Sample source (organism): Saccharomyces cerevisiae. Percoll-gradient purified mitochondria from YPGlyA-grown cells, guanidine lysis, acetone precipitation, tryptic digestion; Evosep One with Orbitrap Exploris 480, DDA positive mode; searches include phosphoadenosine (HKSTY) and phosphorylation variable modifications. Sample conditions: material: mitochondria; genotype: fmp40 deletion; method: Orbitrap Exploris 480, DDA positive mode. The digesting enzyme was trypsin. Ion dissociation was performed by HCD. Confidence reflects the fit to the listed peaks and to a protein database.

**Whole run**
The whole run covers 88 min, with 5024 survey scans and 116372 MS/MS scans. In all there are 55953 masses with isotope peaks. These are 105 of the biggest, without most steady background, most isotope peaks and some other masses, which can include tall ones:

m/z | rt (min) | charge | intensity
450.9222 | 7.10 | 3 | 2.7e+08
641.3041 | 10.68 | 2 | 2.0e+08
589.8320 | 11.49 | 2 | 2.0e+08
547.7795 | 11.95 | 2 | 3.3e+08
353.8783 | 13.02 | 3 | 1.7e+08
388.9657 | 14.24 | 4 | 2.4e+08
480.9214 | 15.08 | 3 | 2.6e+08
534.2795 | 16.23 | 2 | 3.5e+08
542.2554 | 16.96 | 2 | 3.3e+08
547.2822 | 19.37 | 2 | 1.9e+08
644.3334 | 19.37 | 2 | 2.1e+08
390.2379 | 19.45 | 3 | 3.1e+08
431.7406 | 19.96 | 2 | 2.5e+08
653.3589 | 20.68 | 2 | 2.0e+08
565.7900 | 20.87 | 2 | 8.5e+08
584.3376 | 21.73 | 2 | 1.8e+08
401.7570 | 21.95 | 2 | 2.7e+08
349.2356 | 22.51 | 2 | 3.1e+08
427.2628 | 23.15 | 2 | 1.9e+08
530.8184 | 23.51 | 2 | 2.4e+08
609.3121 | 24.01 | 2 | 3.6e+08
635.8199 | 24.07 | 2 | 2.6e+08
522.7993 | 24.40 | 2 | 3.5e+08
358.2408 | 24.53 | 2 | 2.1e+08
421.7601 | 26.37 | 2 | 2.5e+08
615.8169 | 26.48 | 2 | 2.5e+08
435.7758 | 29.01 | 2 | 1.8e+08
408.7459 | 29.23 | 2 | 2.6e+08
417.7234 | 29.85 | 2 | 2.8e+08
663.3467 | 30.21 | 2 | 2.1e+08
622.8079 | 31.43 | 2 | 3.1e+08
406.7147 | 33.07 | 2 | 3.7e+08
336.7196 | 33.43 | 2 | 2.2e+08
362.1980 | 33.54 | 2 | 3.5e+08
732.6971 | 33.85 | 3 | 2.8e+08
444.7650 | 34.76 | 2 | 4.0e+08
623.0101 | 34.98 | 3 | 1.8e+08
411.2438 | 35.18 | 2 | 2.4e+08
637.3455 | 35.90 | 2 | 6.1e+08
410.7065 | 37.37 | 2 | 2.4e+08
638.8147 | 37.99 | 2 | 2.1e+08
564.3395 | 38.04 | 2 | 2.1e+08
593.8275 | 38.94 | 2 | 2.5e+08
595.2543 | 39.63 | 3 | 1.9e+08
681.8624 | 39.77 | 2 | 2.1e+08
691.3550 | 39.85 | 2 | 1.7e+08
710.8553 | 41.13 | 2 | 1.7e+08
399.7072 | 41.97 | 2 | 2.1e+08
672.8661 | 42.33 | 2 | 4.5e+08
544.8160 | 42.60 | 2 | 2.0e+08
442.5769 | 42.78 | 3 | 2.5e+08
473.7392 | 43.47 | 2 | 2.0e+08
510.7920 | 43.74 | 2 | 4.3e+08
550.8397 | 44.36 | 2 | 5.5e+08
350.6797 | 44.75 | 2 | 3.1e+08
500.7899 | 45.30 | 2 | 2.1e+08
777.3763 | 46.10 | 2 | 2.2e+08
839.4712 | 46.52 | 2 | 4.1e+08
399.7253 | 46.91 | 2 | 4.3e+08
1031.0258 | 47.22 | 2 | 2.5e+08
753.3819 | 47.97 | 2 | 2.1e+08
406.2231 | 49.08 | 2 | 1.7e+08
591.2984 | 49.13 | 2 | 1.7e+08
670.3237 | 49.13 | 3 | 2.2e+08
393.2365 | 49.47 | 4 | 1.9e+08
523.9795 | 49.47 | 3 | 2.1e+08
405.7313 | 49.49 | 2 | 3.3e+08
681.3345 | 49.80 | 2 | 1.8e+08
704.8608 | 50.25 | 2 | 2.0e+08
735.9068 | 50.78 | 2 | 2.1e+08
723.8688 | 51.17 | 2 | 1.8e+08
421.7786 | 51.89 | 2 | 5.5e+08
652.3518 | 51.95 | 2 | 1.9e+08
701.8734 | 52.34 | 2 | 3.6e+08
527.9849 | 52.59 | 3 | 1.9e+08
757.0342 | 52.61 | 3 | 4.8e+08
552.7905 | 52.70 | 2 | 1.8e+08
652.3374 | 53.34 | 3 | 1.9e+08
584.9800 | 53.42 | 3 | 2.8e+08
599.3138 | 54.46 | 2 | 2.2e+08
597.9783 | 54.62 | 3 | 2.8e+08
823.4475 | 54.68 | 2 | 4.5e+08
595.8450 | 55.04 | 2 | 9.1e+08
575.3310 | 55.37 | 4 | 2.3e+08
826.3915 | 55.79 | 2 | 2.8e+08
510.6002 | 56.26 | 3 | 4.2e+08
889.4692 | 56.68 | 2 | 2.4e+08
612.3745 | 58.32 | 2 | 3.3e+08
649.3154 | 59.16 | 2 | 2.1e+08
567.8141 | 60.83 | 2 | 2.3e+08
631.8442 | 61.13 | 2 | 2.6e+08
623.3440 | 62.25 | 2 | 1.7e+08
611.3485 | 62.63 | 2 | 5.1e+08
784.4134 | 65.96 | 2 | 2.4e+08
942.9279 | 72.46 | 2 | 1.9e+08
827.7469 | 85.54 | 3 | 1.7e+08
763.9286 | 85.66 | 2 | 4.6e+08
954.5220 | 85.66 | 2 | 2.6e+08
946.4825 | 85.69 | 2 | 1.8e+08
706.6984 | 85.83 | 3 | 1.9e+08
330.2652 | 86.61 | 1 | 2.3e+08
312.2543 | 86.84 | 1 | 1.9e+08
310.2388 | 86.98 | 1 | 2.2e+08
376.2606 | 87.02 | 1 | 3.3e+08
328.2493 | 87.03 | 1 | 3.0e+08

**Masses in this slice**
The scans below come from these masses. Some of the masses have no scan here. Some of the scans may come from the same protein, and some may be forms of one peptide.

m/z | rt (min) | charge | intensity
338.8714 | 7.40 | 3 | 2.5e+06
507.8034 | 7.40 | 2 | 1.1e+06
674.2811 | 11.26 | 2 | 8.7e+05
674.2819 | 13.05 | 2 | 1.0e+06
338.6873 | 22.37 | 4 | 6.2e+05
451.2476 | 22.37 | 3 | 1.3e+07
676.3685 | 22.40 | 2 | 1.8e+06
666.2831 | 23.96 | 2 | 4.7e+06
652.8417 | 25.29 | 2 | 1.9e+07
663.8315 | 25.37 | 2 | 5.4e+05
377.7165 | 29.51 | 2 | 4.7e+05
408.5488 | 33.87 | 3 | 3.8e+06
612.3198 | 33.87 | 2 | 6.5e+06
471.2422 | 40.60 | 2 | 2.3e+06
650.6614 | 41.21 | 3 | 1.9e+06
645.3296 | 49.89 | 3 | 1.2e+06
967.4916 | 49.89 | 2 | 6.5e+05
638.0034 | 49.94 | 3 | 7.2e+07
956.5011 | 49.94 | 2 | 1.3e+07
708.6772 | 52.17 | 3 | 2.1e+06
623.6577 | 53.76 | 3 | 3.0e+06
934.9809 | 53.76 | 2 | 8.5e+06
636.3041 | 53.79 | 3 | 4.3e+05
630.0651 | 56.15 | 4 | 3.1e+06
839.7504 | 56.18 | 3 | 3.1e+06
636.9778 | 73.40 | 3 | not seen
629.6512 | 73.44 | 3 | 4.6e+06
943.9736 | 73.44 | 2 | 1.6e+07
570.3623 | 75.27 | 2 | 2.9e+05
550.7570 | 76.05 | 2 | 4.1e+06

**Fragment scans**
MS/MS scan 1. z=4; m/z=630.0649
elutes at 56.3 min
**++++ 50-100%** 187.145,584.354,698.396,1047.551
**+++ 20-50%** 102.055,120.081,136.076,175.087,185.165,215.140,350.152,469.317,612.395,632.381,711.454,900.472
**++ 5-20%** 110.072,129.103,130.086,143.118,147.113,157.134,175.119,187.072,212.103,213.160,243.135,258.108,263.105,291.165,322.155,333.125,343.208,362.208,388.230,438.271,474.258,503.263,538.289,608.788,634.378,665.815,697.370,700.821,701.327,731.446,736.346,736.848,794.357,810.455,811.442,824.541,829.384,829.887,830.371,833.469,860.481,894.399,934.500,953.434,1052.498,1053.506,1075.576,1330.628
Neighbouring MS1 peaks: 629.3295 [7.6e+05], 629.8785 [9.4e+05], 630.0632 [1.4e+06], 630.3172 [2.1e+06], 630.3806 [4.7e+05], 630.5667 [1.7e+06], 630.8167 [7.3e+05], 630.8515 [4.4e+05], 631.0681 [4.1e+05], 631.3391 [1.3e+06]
Possible sequences:
  KGALVYVEADAANYVFERDDGSK	high, 90%
Fragment assignments: imm. F at 120.081; imm. Y at 136.076; b6 at 632.381; b5 at 469.317; imm. E at 102.055; y1-H2O at 129.103; y1 at 147.113; y8 at 953.434; y15^2+ iso1 at 829.887; b7 at 731.446; y13^2+ iso1 at 736.848; y9 iso1 at 1053.506; y3 at 291.165; y9 at 1052.498; y15^2+ at 829.384; y1-NH3 at 130.086; y12^2+ at 700.821; b8 at 860.481; y13^2+ at 736.346

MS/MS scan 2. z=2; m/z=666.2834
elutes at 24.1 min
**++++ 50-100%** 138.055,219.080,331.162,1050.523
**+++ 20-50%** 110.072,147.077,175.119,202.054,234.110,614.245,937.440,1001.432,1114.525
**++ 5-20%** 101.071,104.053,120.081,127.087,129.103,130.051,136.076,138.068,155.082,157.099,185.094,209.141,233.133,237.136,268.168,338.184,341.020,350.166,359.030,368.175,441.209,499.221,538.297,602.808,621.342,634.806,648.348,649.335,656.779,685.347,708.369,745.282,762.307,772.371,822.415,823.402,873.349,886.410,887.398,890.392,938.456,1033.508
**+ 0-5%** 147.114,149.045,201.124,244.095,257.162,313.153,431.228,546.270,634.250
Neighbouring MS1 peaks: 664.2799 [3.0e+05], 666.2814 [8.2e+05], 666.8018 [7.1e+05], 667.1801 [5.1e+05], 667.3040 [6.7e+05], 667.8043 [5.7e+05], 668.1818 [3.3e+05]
Possible sequences:
  HVMMDMQQPSQ	very high, 99%
Fragment assignments: y3 at 331.162; y1 at 147.077; y2 at 234.110; b5 at 614.245; imm. H at 110.072; b7 at 873.349; b2 at 237.136; b6 at 745.282; y1-NH3 at 130.051; imm. Q at 101.071; a2 at 209.141; imm. M at 104.053; b3-H2O at 350.166; y4-H2O at 441.209; b4 at 499.221; b3 at 368.175; y3-H2O at 313.153

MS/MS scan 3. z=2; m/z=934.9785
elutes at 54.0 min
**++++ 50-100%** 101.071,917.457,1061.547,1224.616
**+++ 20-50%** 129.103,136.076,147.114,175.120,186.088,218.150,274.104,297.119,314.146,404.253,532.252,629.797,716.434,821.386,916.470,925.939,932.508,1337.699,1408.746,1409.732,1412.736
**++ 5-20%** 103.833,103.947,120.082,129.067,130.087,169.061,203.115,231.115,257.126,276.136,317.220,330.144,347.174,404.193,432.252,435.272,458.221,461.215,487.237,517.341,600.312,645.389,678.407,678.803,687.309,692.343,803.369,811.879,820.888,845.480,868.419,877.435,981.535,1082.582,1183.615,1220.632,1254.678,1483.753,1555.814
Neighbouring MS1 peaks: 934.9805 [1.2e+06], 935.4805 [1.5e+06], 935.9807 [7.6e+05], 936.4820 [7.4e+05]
Possible sequences:
  GQQFALYESEAQLSVAK	very high, 99%
Fragment assignments: y11 at 1224.616; y10 at 1061.547; imm. Q at 101.071; y12 at 1337.699; b3 at 314.146; b2 at 186.088; y9 at 932.508; y13 at 1408.746; y7 at 716.434; b5 at 532.252; y1-H2O at 129.103; y1 at 147.114; b3-NH3 at 297.119; imm. Y at 136.076; y4 at 404.253; y2 at 218.150; int QFA at 347.174; int QF at 276.136; y3 at 317.220; y14 at 1555.814; y6 at 645.389; y1-NH3 at 130.087; b2-NH3 at 169.061; y8 at 845.480; int QQF at 404.193; b4 at 461.215; y5 at 517.341; int QQ at 257.126; imm. F at 120.082

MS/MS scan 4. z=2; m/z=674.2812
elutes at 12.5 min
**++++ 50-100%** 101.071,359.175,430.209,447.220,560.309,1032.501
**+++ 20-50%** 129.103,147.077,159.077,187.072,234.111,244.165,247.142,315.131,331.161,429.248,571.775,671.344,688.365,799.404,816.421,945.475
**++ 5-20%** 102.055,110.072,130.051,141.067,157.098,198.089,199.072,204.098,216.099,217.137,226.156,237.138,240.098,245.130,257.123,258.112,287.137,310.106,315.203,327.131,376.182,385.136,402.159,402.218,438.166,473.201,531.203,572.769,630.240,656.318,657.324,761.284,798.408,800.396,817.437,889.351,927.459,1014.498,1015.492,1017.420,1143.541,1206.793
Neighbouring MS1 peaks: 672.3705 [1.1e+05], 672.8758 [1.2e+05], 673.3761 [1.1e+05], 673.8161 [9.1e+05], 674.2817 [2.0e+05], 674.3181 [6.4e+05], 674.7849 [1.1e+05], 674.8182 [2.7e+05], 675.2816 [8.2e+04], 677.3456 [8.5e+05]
Against scan 2, the neutral mass is about 16.00 Da heavier. The peaks in common include that scan's b2, y1, y2 and y3. Shifted by that mass: scan 2's b5 to 630.240, b6 to 761.284, b7 to 889.351.
Possible sequences:
  HVMM[Oxidation]DMQQPSQ	low, 55%
  HVM[Oxidation]MDMQQPSQ	very low, 35%
The site of the modification is ambiguous.
Fragment assignments under the best match: imm. Q at 101.071; y3 at 331.161; y1 at 147.077; y2 at 234.111; imm. H at 110.072; b7 at 889.351; b8 at 1017.420; b6 at 761.284; b5 at 630.240; y2-H2O at 216.099; y1-NH3 at 130.051; b2 at 237.138

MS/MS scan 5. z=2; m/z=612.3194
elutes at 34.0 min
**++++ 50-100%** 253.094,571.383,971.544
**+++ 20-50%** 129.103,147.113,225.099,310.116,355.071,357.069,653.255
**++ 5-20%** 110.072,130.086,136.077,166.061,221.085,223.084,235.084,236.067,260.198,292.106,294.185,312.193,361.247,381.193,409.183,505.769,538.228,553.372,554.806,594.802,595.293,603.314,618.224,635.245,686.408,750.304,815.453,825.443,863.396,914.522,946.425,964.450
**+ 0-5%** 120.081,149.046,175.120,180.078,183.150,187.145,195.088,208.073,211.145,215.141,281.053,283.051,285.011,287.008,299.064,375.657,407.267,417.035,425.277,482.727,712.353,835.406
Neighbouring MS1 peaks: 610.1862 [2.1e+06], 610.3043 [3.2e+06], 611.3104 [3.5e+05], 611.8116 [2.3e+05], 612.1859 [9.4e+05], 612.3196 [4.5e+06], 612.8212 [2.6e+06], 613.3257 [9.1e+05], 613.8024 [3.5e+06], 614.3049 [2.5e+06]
Possible sequences:
  DHGVEDPLTLK	very high, 99%
Fragment assignments: b2 at 253.094; y5 at 571.383; y9 at 971.544; b6 at 653.255; b3 at 310.116; y1 at 147.113; a2 at 225.099; y1-H2O at 129.103; y2 at 260.198; y3 at 361.247; imm. H at 110.072; y1-NH3 at 130.086; b5 at 538.228; b4 at 409.183; y7 at 815.453; y10^2+ at 554.806; b6-H2O at 635.245; b9-H2O at 946.425; prec-H2O^2+ at 603.314; b8 at 863.396; int PLT at 312.193; y5-H2O at 553.372; b7 at 750.304; y8 at 914.522; b2-H2O at 235.084; b3-H2O at 292.106; y6 at 686.408; int PLT-H2O at 294.185; b9 at 964.450; b7^2+ at 375.657; int PLTL at 425.277; int LT-CO at 187.145; int HG at 195.088; int PL at 211.145; int PL-CO at 183.150; int LT at 215.141; b9^2+ at 482.727

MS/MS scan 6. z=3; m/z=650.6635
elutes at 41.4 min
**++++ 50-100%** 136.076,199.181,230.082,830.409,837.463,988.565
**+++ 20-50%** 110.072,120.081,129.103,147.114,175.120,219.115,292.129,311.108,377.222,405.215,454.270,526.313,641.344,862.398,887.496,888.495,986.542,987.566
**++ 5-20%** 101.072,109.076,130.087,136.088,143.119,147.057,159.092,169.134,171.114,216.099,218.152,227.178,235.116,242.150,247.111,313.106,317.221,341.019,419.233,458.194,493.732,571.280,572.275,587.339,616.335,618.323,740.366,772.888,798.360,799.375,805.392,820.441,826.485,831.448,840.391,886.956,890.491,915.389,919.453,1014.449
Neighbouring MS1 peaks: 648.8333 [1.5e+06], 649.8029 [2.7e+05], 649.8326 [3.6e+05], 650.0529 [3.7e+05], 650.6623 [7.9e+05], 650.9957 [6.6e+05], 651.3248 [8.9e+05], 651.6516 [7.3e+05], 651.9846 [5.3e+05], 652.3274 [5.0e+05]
Possible sequences:
  LLDTDTSM[Oxidation]VVPVDTHIR with a sodium ion in place of a proton (+21.982 Da) (unlocalised)	low, 40%
Fragment assignments: y7 at 837.463; a2 at 199.181; y15-CH4SO^2+ at 830.409; y15^2+ at 862.398; y4 at 526.313; y5 at 641.344; imm. H at 110.072; y1 at 175.120; b9 at 1014.449; b8 at 915.389; b2 at 227.178; y7^2+ at 419.233; y7-NH3 at 820.441

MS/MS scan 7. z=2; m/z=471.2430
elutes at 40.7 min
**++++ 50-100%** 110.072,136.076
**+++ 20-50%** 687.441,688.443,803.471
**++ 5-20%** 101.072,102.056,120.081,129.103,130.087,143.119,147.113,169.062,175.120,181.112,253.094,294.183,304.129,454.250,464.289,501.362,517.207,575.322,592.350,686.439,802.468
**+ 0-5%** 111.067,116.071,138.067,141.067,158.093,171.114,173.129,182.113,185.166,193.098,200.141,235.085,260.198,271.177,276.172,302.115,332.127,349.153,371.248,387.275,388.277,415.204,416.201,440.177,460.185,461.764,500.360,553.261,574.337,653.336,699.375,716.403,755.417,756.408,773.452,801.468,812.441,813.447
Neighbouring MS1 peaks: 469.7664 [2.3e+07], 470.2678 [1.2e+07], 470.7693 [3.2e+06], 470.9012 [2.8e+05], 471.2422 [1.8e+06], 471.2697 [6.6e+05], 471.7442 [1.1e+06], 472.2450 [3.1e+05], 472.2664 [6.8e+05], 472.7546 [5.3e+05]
Possible sequences:
  EGYQGLFK	very high, 99%
Fragment assignments: imm. Y at 136.076; y4 at 464.289; y1 at 147.113; imm. F at 120.081; y1-H2O at 129.103; y5-NH3 at 575.322; y2 at 294.183; y1-NH3 at 130.087; a1 at 102.056; imm. Q at 101.072; y5 at 592.350; b2-H2O at 169.062; b5-H2O at 517.207; int GYQ at 349.153; b3-H2O at 332.127; y7 at 812.441; y6 at 755.417; b4-H2O at 460.185; y2-H2O at 276.172
Apparently also in the isolation window: HDWIVLR [z=2] - y1 at 175.120; b2 at 253.094; y3 at 387.275; y4 at 500.360; y5 at 686.439; y6 at 801.468

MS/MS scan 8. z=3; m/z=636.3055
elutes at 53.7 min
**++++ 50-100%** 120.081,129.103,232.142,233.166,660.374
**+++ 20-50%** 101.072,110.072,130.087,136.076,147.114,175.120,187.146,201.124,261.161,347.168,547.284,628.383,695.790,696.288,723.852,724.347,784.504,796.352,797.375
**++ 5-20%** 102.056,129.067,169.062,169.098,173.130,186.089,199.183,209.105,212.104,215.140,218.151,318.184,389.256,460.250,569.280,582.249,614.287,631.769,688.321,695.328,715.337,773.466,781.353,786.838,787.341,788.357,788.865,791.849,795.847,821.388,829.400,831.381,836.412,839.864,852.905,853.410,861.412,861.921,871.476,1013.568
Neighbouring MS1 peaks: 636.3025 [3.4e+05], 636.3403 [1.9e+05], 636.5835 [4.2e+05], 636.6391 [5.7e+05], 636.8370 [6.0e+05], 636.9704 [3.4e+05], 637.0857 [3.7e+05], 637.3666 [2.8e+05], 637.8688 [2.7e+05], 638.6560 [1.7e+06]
Possible sequences:
  GQQFALYESEAQLSVAK, carrying a potassium ion in place of a proton (+37.956 Da) at an undetermined site	low, 40%
Fragment assignments: imm. F at 120.081; y1-H2O at 129.103; y1 at 147.114; y2-NH3 at 201.124; imm. Y at 136.076; y13^2+ iso1 at 724.347; y13^2+ at 723.852; imm. Q at 101.072; y1-NH3 at 130.087; y14^2+ at 797.375; y2 at 218.151; b2 at 186.089; y15^2+ iso1 at 861.921; y15-NH3^2+ iso1 at 853.410; y15^2+ at 861.412; y14-NH3^2+ at 788.865; b2-NH3 at 169.062; imm. E at 102.056; y12^2+ at 688.321; y13-NH3^2+ at 715.337; y15-NH3^2+ at 852.905

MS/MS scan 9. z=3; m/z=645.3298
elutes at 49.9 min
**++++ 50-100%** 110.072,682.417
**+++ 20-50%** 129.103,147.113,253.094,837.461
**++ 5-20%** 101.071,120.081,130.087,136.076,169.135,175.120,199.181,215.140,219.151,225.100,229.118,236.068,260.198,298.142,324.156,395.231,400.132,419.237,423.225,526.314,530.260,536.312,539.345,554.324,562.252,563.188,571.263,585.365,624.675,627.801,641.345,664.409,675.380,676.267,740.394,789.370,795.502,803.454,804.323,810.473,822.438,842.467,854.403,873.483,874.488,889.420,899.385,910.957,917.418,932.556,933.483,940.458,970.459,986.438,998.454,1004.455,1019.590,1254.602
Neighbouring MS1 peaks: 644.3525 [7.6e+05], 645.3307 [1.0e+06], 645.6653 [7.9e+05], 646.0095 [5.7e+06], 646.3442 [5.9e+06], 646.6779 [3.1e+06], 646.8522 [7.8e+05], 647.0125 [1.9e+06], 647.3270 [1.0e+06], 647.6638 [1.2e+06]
Possible sequences:
  LLDTDTSMVVPVDTHIR with a sodium ion in place of a proton (+21.982 Da); the site is not settled	high, 90%
Fragment assignments: imm. H at 110.072; y7 at 837.461; y15^2+ at 854.403; a2 at 199.181; b9 at 998.454; y1 at 175.120; y5 at 641.345; b5-H2O at 562.252; y4 at 526.314; y7^2+ at 419.237; b8 at 899.385; a9 at 970.459; y16^2+ at 910.957

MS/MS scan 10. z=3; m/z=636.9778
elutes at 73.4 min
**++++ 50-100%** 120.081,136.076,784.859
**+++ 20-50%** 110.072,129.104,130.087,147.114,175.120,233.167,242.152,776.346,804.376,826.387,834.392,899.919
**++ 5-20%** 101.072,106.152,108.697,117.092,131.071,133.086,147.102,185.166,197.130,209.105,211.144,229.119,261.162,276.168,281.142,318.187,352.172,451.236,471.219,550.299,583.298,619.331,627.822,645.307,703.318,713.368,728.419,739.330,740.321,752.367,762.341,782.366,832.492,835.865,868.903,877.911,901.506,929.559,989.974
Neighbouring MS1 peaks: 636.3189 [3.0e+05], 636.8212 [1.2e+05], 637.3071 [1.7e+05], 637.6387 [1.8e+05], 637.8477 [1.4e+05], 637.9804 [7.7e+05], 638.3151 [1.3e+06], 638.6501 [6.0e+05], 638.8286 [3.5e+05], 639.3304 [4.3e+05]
Possible sequences:
  GALVYVEADAANYVFER and a sodium ion in place of a proton (+21.982 Da), position not fixed by the fragments	low, 40%
Fragment assignments: imm. F at 120.081; imm. Y at 136.076; y13^2+ at 784.859; y1 at 175.120; b3 at 242.152; y14^2+ at 834.392; y13-NH3^2+ at 776.346; y3 at 451.236; a2 at 101.072; y5 at 713.368; y4 at 550.299

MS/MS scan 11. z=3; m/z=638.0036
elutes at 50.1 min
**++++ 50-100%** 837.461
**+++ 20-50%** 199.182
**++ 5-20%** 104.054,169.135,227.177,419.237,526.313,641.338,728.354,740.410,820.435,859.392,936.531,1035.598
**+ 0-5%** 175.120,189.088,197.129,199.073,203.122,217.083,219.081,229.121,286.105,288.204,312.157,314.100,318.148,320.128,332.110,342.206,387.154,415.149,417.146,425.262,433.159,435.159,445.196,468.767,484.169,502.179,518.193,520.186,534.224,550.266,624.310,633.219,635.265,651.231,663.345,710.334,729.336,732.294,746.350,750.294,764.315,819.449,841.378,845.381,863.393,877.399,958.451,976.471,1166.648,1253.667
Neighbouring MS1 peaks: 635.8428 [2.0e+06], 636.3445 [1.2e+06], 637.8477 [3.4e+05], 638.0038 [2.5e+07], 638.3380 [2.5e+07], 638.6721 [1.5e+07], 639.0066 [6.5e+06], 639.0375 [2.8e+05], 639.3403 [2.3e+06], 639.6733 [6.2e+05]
Against scan 9, the neutral mass is about 21.98 Da lighter. Recurring here: scan 9's y1, y4, y5, y7 and y7^2+. Shifted by that mass: scan 9's b8 to 877.399, b9 to 976.471.
Possible sequences:
  LLDTDTSMVVPVDTHIR	very high, 99%
Fragment assignments: y7 at 837.461; a2 at 199.182; y8 at 936.531; y7^2+ at 419.237; y5 at 641.338; y4 at 526.313; y9 at 1035.598; y6 at 740.410; imm. M at 104.054; int VP-CO at 169.135; b2 at 227.177; b8-H2O at 859.392; b7-H2O at 728.354; y7-NH3 at 820.435; int DT at 217.083; y10 at 1166.648; y1 at 175.120; b7 at 746.350; b8 at 877.399; y11 at 1253.667; b3 at 342.206; int TS at 189.088; int VP at 197.129; int PVDTHI at 663.345; int DTDT at 433.159; int PVD at 312.157; y3 at 425.262; int LD at 229.121; y2 at 288.204; int SMV at 318.148; int PVDTH at 550.266; int TSM at 320.128; int SM at 219.081; int LDTD at 445.196; int DTD at 332.110; y7-H2O at 819.449; b9-H2O at 958.451; int DTD-H2O at 314.100; y5-NH3 at 624.310; int DT-H2O at 199.073; int DTSM at 435.159; b9 at 976.471; y8^2+ at 468.767

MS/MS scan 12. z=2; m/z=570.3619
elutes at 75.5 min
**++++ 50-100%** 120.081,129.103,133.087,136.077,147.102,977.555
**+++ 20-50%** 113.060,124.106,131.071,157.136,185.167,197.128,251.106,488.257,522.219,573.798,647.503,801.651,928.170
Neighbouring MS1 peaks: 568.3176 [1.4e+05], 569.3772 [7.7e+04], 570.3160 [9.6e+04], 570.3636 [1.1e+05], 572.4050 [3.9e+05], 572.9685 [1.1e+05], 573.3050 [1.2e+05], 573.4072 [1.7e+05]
Possible sequences: not identified

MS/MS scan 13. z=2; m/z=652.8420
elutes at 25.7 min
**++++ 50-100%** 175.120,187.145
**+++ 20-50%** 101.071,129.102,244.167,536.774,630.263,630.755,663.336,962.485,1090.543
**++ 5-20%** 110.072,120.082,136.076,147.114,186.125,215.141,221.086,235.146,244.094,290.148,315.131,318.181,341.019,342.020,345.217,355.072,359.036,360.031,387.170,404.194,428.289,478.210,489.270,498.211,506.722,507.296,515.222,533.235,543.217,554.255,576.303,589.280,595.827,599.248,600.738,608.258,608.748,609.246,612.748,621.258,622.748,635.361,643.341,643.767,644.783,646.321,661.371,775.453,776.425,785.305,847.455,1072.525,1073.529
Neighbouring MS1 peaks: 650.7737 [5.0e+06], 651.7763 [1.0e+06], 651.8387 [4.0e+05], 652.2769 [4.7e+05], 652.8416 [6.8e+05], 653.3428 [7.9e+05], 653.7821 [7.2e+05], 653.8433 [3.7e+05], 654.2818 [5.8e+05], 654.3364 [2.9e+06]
Possible sequences:
  TIQDALSSGSTPK	very high, 99%
Fragment assignments: a2 at 187.145; y7 at 663.336; y11 at 1090.543; y10 at 962.485; y1-H2O at 129.102; y2 at 244.167; imm. Q at 101.071; y11-H2O^2+ at 536.774; y8 at 776.425; y9 at 847.455; b2 at 215.141; y6 at 576.303; y1 at 147.114; y5 at 489.270; y11-H2O at 1072.525; int QDA at 315.131; y3 at 345.217

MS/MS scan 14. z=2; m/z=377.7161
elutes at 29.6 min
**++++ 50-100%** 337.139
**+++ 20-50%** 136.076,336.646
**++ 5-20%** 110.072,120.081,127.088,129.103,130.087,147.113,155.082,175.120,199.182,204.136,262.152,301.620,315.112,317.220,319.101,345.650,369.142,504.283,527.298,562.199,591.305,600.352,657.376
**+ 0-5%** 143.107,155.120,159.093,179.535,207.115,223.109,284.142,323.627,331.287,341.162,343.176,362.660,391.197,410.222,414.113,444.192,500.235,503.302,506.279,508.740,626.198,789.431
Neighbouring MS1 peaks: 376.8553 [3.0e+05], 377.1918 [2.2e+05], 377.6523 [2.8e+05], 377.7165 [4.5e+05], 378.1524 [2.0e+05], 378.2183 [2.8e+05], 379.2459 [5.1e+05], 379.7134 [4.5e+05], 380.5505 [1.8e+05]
Possible sequences:
  PGPWLGK	high, 90%
Fragment assignments: y1-H2O at 129.103; y6 at 657.376; y1 at 147.113; y2 at 204.136; y3 at 317.220; b2 at 155.082; y1-NH3 at 130.087; y5 at 600.352; a2 at 127.088; imm. W at 159.093; y4 at 503.302

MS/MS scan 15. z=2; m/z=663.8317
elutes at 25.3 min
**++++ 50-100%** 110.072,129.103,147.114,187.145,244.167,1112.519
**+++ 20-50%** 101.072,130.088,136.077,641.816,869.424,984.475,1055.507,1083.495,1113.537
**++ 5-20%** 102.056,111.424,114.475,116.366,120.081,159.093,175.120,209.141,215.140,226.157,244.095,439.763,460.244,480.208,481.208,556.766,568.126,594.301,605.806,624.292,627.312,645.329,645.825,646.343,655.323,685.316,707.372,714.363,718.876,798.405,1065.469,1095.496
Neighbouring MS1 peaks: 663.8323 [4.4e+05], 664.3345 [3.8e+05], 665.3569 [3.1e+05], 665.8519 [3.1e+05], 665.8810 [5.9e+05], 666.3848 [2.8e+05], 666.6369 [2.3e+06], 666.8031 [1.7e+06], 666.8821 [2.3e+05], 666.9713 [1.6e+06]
Possible sequences: unknown

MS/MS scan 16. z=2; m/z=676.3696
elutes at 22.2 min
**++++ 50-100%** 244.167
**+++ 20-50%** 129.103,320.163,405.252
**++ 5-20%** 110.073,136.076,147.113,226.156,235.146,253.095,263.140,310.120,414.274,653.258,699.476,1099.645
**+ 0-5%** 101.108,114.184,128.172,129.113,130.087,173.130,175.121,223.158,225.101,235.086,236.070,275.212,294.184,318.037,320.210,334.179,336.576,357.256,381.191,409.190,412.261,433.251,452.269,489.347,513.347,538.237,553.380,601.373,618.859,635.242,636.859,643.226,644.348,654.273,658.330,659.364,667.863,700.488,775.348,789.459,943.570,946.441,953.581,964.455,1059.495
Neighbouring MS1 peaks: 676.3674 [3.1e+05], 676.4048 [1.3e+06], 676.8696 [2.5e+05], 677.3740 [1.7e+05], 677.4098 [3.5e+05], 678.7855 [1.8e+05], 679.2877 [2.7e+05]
Relative to scan 5, the neutral mass is about 128.10 Da heavier. Recurring here: that scan's b2, b3, b4, b5, b6, b9 and y1. Moved by the same mass, divided by the ion's charge: scan 5's y3 to 489.347 (y4 here), y5 to 699.476 (y6 here), y7 to 943.570 (y8 here), y9 to 1099.645 (y10 here), y10^2+ to 618.859 (y11^2+ here).
Possible sequences:
  DHGVEDPLTLKK	very high, 99%
Fragment assignments: y1-H2O at 129.103; b2 at 253.095; y1 at 147.113; y10 at 1099.645; y6 at 699.476; b6 at 653.258; imm. H at 110.073; b3 at 310.120; a2 at 225.101; y2 at 275.212; b4 at 409.190; y8 at 943.570; b5 at 538.237; imm. K at 101.108; y11^2+ at 618.859; y1-NH3 at 130.087; b9-H2O at 946.441; b6-H2O at 635.242; prec-NH3^2+ at 667.863; y4 at 489.347; b10-H2O at 1059.495; a4 at 381.191; b2-H2O at 235.086; b9 at 964.455; int PLTLK at 553.380

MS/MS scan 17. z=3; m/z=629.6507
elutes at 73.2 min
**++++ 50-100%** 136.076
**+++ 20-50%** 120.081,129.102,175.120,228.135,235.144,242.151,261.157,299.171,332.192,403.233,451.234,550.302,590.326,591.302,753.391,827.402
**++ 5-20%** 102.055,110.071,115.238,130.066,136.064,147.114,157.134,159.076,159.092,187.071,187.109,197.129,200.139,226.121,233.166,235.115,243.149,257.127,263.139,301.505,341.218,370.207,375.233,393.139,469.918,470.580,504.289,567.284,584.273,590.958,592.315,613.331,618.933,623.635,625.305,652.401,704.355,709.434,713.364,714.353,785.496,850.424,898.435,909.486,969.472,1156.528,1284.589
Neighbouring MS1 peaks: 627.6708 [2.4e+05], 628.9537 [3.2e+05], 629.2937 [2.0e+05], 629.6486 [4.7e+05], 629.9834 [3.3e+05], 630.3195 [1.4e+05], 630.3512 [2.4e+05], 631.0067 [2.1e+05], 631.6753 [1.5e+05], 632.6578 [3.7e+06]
Possible sequences:
  GALVYVEADAANYVFER	very high, 99%
Fragment assignments: imm. Y at 136.076; imm. F at 120.081; b3 at 242.151; y1 at 175.120; y6 at 827.402; y3 at 451.234; y4 at 550.302; y5 at 713.364; y7 at 898.435; y11 at 1284.589; b4 at 341.218; prec-H2O^3+ at 623.635; imm. E at 102.055; b5 at 504.289; y8 at 969.472; y3^2+ at 226.121; int AAN at 257.127

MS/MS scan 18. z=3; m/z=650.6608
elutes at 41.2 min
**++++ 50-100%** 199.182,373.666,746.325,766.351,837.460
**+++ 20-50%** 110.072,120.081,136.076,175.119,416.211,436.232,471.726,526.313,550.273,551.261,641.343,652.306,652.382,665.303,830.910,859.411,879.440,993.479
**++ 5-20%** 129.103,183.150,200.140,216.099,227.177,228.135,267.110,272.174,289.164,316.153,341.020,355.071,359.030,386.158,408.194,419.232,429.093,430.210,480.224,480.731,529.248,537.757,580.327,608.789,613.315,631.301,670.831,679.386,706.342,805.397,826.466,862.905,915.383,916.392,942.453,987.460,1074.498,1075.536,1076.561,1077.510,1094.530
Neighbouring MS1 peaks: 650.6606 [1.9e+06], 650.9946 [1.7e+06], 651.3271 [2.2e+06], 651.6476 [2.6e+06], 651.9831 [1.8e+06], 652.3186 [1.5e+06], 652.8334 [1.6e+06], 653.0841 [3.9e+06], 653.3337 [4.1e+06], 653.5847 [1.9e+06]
Possible sequences:
  LLDTDTSM[Oxidation]VVPVDTHIR, carrying a sodium ion in place of a proton (+21.982 Da) at an undetermined site	low, 40%
Fragment assignments: y7 at 837.460; a2 at 199.182; imm. H at 110.072; y4 at 526.313; y1 at 175.119; y5 at 641.343; b16-H2O^2+ at 879.440; b2 at 227.177; int VDT at 316.153; b8 iso1 at 916.392; y7^2+ at 419.232; b8 at 915.383

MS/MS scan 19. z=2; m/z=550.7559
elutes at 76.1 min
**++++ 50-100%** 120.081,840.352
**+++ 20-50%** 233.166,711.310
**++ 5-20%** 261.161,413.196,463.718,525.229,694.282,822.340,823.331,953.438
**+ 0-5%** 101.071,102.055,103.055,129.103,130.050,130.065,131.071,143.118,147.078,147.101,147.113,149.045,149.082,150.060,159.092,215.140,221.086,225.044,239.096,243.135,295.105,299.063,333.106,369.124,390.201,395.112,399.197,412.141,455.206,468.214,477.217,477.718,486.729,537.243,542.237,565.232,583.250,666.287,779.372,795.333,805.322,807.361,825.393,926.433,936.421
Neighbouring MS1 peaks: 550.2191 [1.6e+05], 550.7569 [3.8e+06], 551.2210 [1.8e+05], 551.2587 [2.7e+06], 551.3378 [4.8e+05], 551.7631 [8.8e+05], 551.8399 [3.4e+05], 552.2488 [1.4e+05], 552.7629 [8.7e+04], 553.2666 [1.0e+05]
Possible sequences:
  FLEWLNEQ and a sodium ion in place of a proton (+21.982 Da), position not fixed by the fragments	high, 90%
Fragment assignments: imm. F at 120.081; y6 at 840.352; a2 at 233.166; y5 at 711.310; y7 at 953.438; y6-H2O at 822.340; b2 at 261.161; y4 at 525.229; y6-NH3 at 823.331; y5-NH3 at 694.282; y3 at 412.141; imm. E at 102.055; y1-NH3 at 130.050; y1 at 147.078; b3 at 390.201; int LE-CO at 215.140; int LE at 243.135; imm. W at 159.092; b7-H2O at 936.421; imm. Q at 101.071

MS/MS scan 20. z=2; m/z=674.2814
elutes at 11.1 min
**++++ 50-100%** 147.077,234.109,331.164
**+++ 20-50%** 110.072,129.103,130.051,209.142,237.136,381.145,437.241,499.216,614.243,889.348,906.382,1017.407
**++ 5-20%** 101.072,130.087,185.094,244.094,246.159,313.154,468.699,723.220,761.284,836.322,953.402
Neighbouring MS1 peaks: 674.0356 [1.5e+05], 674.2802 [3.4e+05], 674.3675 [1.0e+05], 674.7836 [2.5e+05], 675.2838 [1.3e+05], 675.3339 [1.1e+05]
Relative to scan 2, the neutral mass is about 16.00 Da heavier. Shared peaks include scan 2's b2, b4, b5, y1, y2 and y3. Moved by the same mass: scan 2's b6 to 761.284, b7 to 889.348.
Possible sequences:
  HVMMDM[Oxidation]QQPSQ	very high, 99%
Fragment assignments: y3 at 331.164; y2 at 234.109; y1 at 147.077; b5 at 614.243; b7 at 889.348; y1-NH3 at 130.051; b8 at 1017.407; b2 at 237.136; b6^2+ at 381.145; a2 at 209.142; imm. H at 110.072; b4 at 499.216; b8-CH4SO at 953.402; b6 at 761.284; imm. Q at 101.072; y3-H2O at 313.154; int PS at 185.094

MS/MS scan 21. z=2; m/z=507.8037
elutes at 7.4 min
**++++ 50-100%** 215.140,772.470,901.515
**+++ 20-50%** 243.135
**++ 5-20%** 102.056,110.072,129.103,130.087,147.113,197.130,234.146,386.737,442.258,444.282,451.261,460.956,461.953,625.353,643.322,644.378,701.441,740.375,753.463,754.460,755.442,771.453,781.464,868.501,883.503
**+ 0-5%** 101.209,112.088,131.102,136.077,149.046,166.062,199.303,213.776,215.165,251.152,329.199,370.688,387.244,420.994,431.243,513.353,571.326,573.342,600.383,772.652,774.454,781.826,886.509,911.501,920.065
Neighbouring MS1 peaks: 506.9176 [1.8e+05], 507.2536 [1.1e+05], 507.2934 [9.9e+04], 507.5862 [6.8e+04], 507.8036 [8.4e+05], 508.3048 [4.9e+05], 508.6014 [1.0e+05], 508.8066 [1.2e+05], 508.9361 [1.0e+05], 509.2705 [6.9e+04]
Possible sequences:
  IEATRPLSK	very high, 99%
Fragment assignments: y7 at 772.470; y8 at 901.515; a2 at 215.140; b2 at 243.135; y1-H2O at 129.103; y6 at 701.441; y1 at 147.113; y8^2+ at 451.261; y8-H2O at 883.503; y1-NH3 at 130.087; y7-H2O at 754.460; y7^2+ at 386.737; y7-NH3 at 755.442; y2 at 234.146; y8-H2O^2+ at 442.258; imm. E at 102.056; a7 at 753.463; b7 at 781.464; y4 at 444.282; b8 at 868.501; y5 at 600.383; b5 at 571.326; imm. R-NH3 at 112.088

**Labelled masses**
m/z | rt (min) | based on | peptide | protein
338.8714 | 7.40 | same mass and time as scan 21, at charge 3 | IEATRPLSK | MRPS17
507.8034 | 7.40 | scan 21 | IEATRPLSK | MRPS17
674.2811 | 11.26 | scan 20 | HVMMDM[Oxidation]QQPSQ | MRPS17
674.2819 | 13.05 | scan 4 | HVMM[Oxidation]DMQQPSQ (site uncertain) | MRPS17
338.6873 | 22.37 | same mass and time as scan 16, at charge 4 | DHGVEDPLTLKK | MRPS17
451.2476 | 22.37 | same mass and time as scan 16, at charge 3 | DHGVEDPLTLKK | MRPS17
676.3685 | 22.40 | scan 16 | DHGVEDPLTLKK | MRPS17
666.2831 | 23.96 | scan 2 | HVMMDMQQPSQ | MRPS17
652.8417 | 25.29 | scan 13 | TIQDALSSGSTPK | MRPS17
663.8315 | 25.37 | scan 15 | unassigned | -
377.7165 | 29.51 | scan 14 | PGPWLGK | CCA1
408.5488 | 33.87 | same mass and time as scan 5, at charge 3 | DHGVEDPLTLK | MRPS17
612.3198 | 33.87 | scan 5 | DHGVEDPLTLK | MRPS17
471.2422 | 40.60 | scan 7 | EGYQGLFK | SAL1
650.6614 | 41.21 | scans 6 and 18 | LLDTDTSM[Oxidation]VVPVDTHIR, carrying a sodium ion in place of a proton (+21.982 Da) at an undetermined site (only a guess) | COX2, if the peptide is right
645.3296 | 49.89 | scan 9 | LLDTDTSMVVPVDTHIR and a sodium ion in place of a proton (+21.982 Da), position not fixed by the fragments | COX2
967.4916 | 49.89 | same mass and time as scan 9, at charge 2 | LLDTDTSMVVPVDTHIR with a sodium ion in place of a proton (+21.982 Da); the site is not settled | COX2
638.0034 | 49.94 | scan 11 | LLDTDTSMVVPVDTHIR | COX2
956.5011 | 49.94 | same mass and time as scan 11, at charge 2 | LLDTDTSMVVPVDTHIR | COX2
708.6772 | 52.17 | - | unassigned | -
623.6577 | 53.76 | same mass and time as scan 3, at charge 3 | GQQFALYESEAQLSVAK | MRPS17
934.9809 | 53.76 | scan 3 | GQQFALYESEAQLSVAK | MRPS17
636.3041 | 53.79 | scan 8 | GQQFALYESEAQLSVAK, carrying a potassium ion in place of a proton (+37.956 Da) at an undetermined site (only a guess) | MRPS17, if the peptide is right
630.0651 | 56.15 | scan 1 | KGALVYVEADAANYVFERDDGSK | RIM1
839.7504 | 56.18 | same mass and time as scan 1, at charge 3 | KGALVYVEADAANYVFERDDGSK | RIM1
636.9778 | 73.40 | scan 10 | GALVYVEADAANYVFER + a sodium ion in place of a proton (+21.982 Da) (site open) (only a guess) | RIM1, if the peptide is right
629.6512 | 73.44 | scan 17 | GALVYVEADAANYVFER | RIM1
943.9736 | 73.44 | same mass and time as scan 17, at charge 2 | GALVYVEADAANYVFER | RIM1
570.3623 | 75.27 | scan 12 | unassigned | -
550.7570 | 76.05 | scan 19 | FLEWLNEQ + a sodium ion in place of a proton (+21.982 Da) (site open) | COX2

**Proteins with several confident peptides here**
- Scans 1 and 17: 2 peptides of Single-stranded DNA-binding protein RIM1, mitochondrial (RIM1, P32445). These scans cover residues 80-102 of its 135 residues. Scan 10 may belong here too.
- Scans 2, 3, 4, 5, 13, 16, 20 and 21: 6 peptides of Small ribosomal subunit protein uS17m (MRPS17, Q03246). These scans cover residues 60-68, 82-98, 130-142, 206-217 and 227-237 of its 237 residues. Scan 8 may belong here too.
- Scans 9, 11 and 19: 2 peptides of Cytochrome c oxidase subunit 2 (COX2, P00410). These scans cover residues 160-176 and 244-251 of its 251 residues. Scans 6 and 18 may belong here too.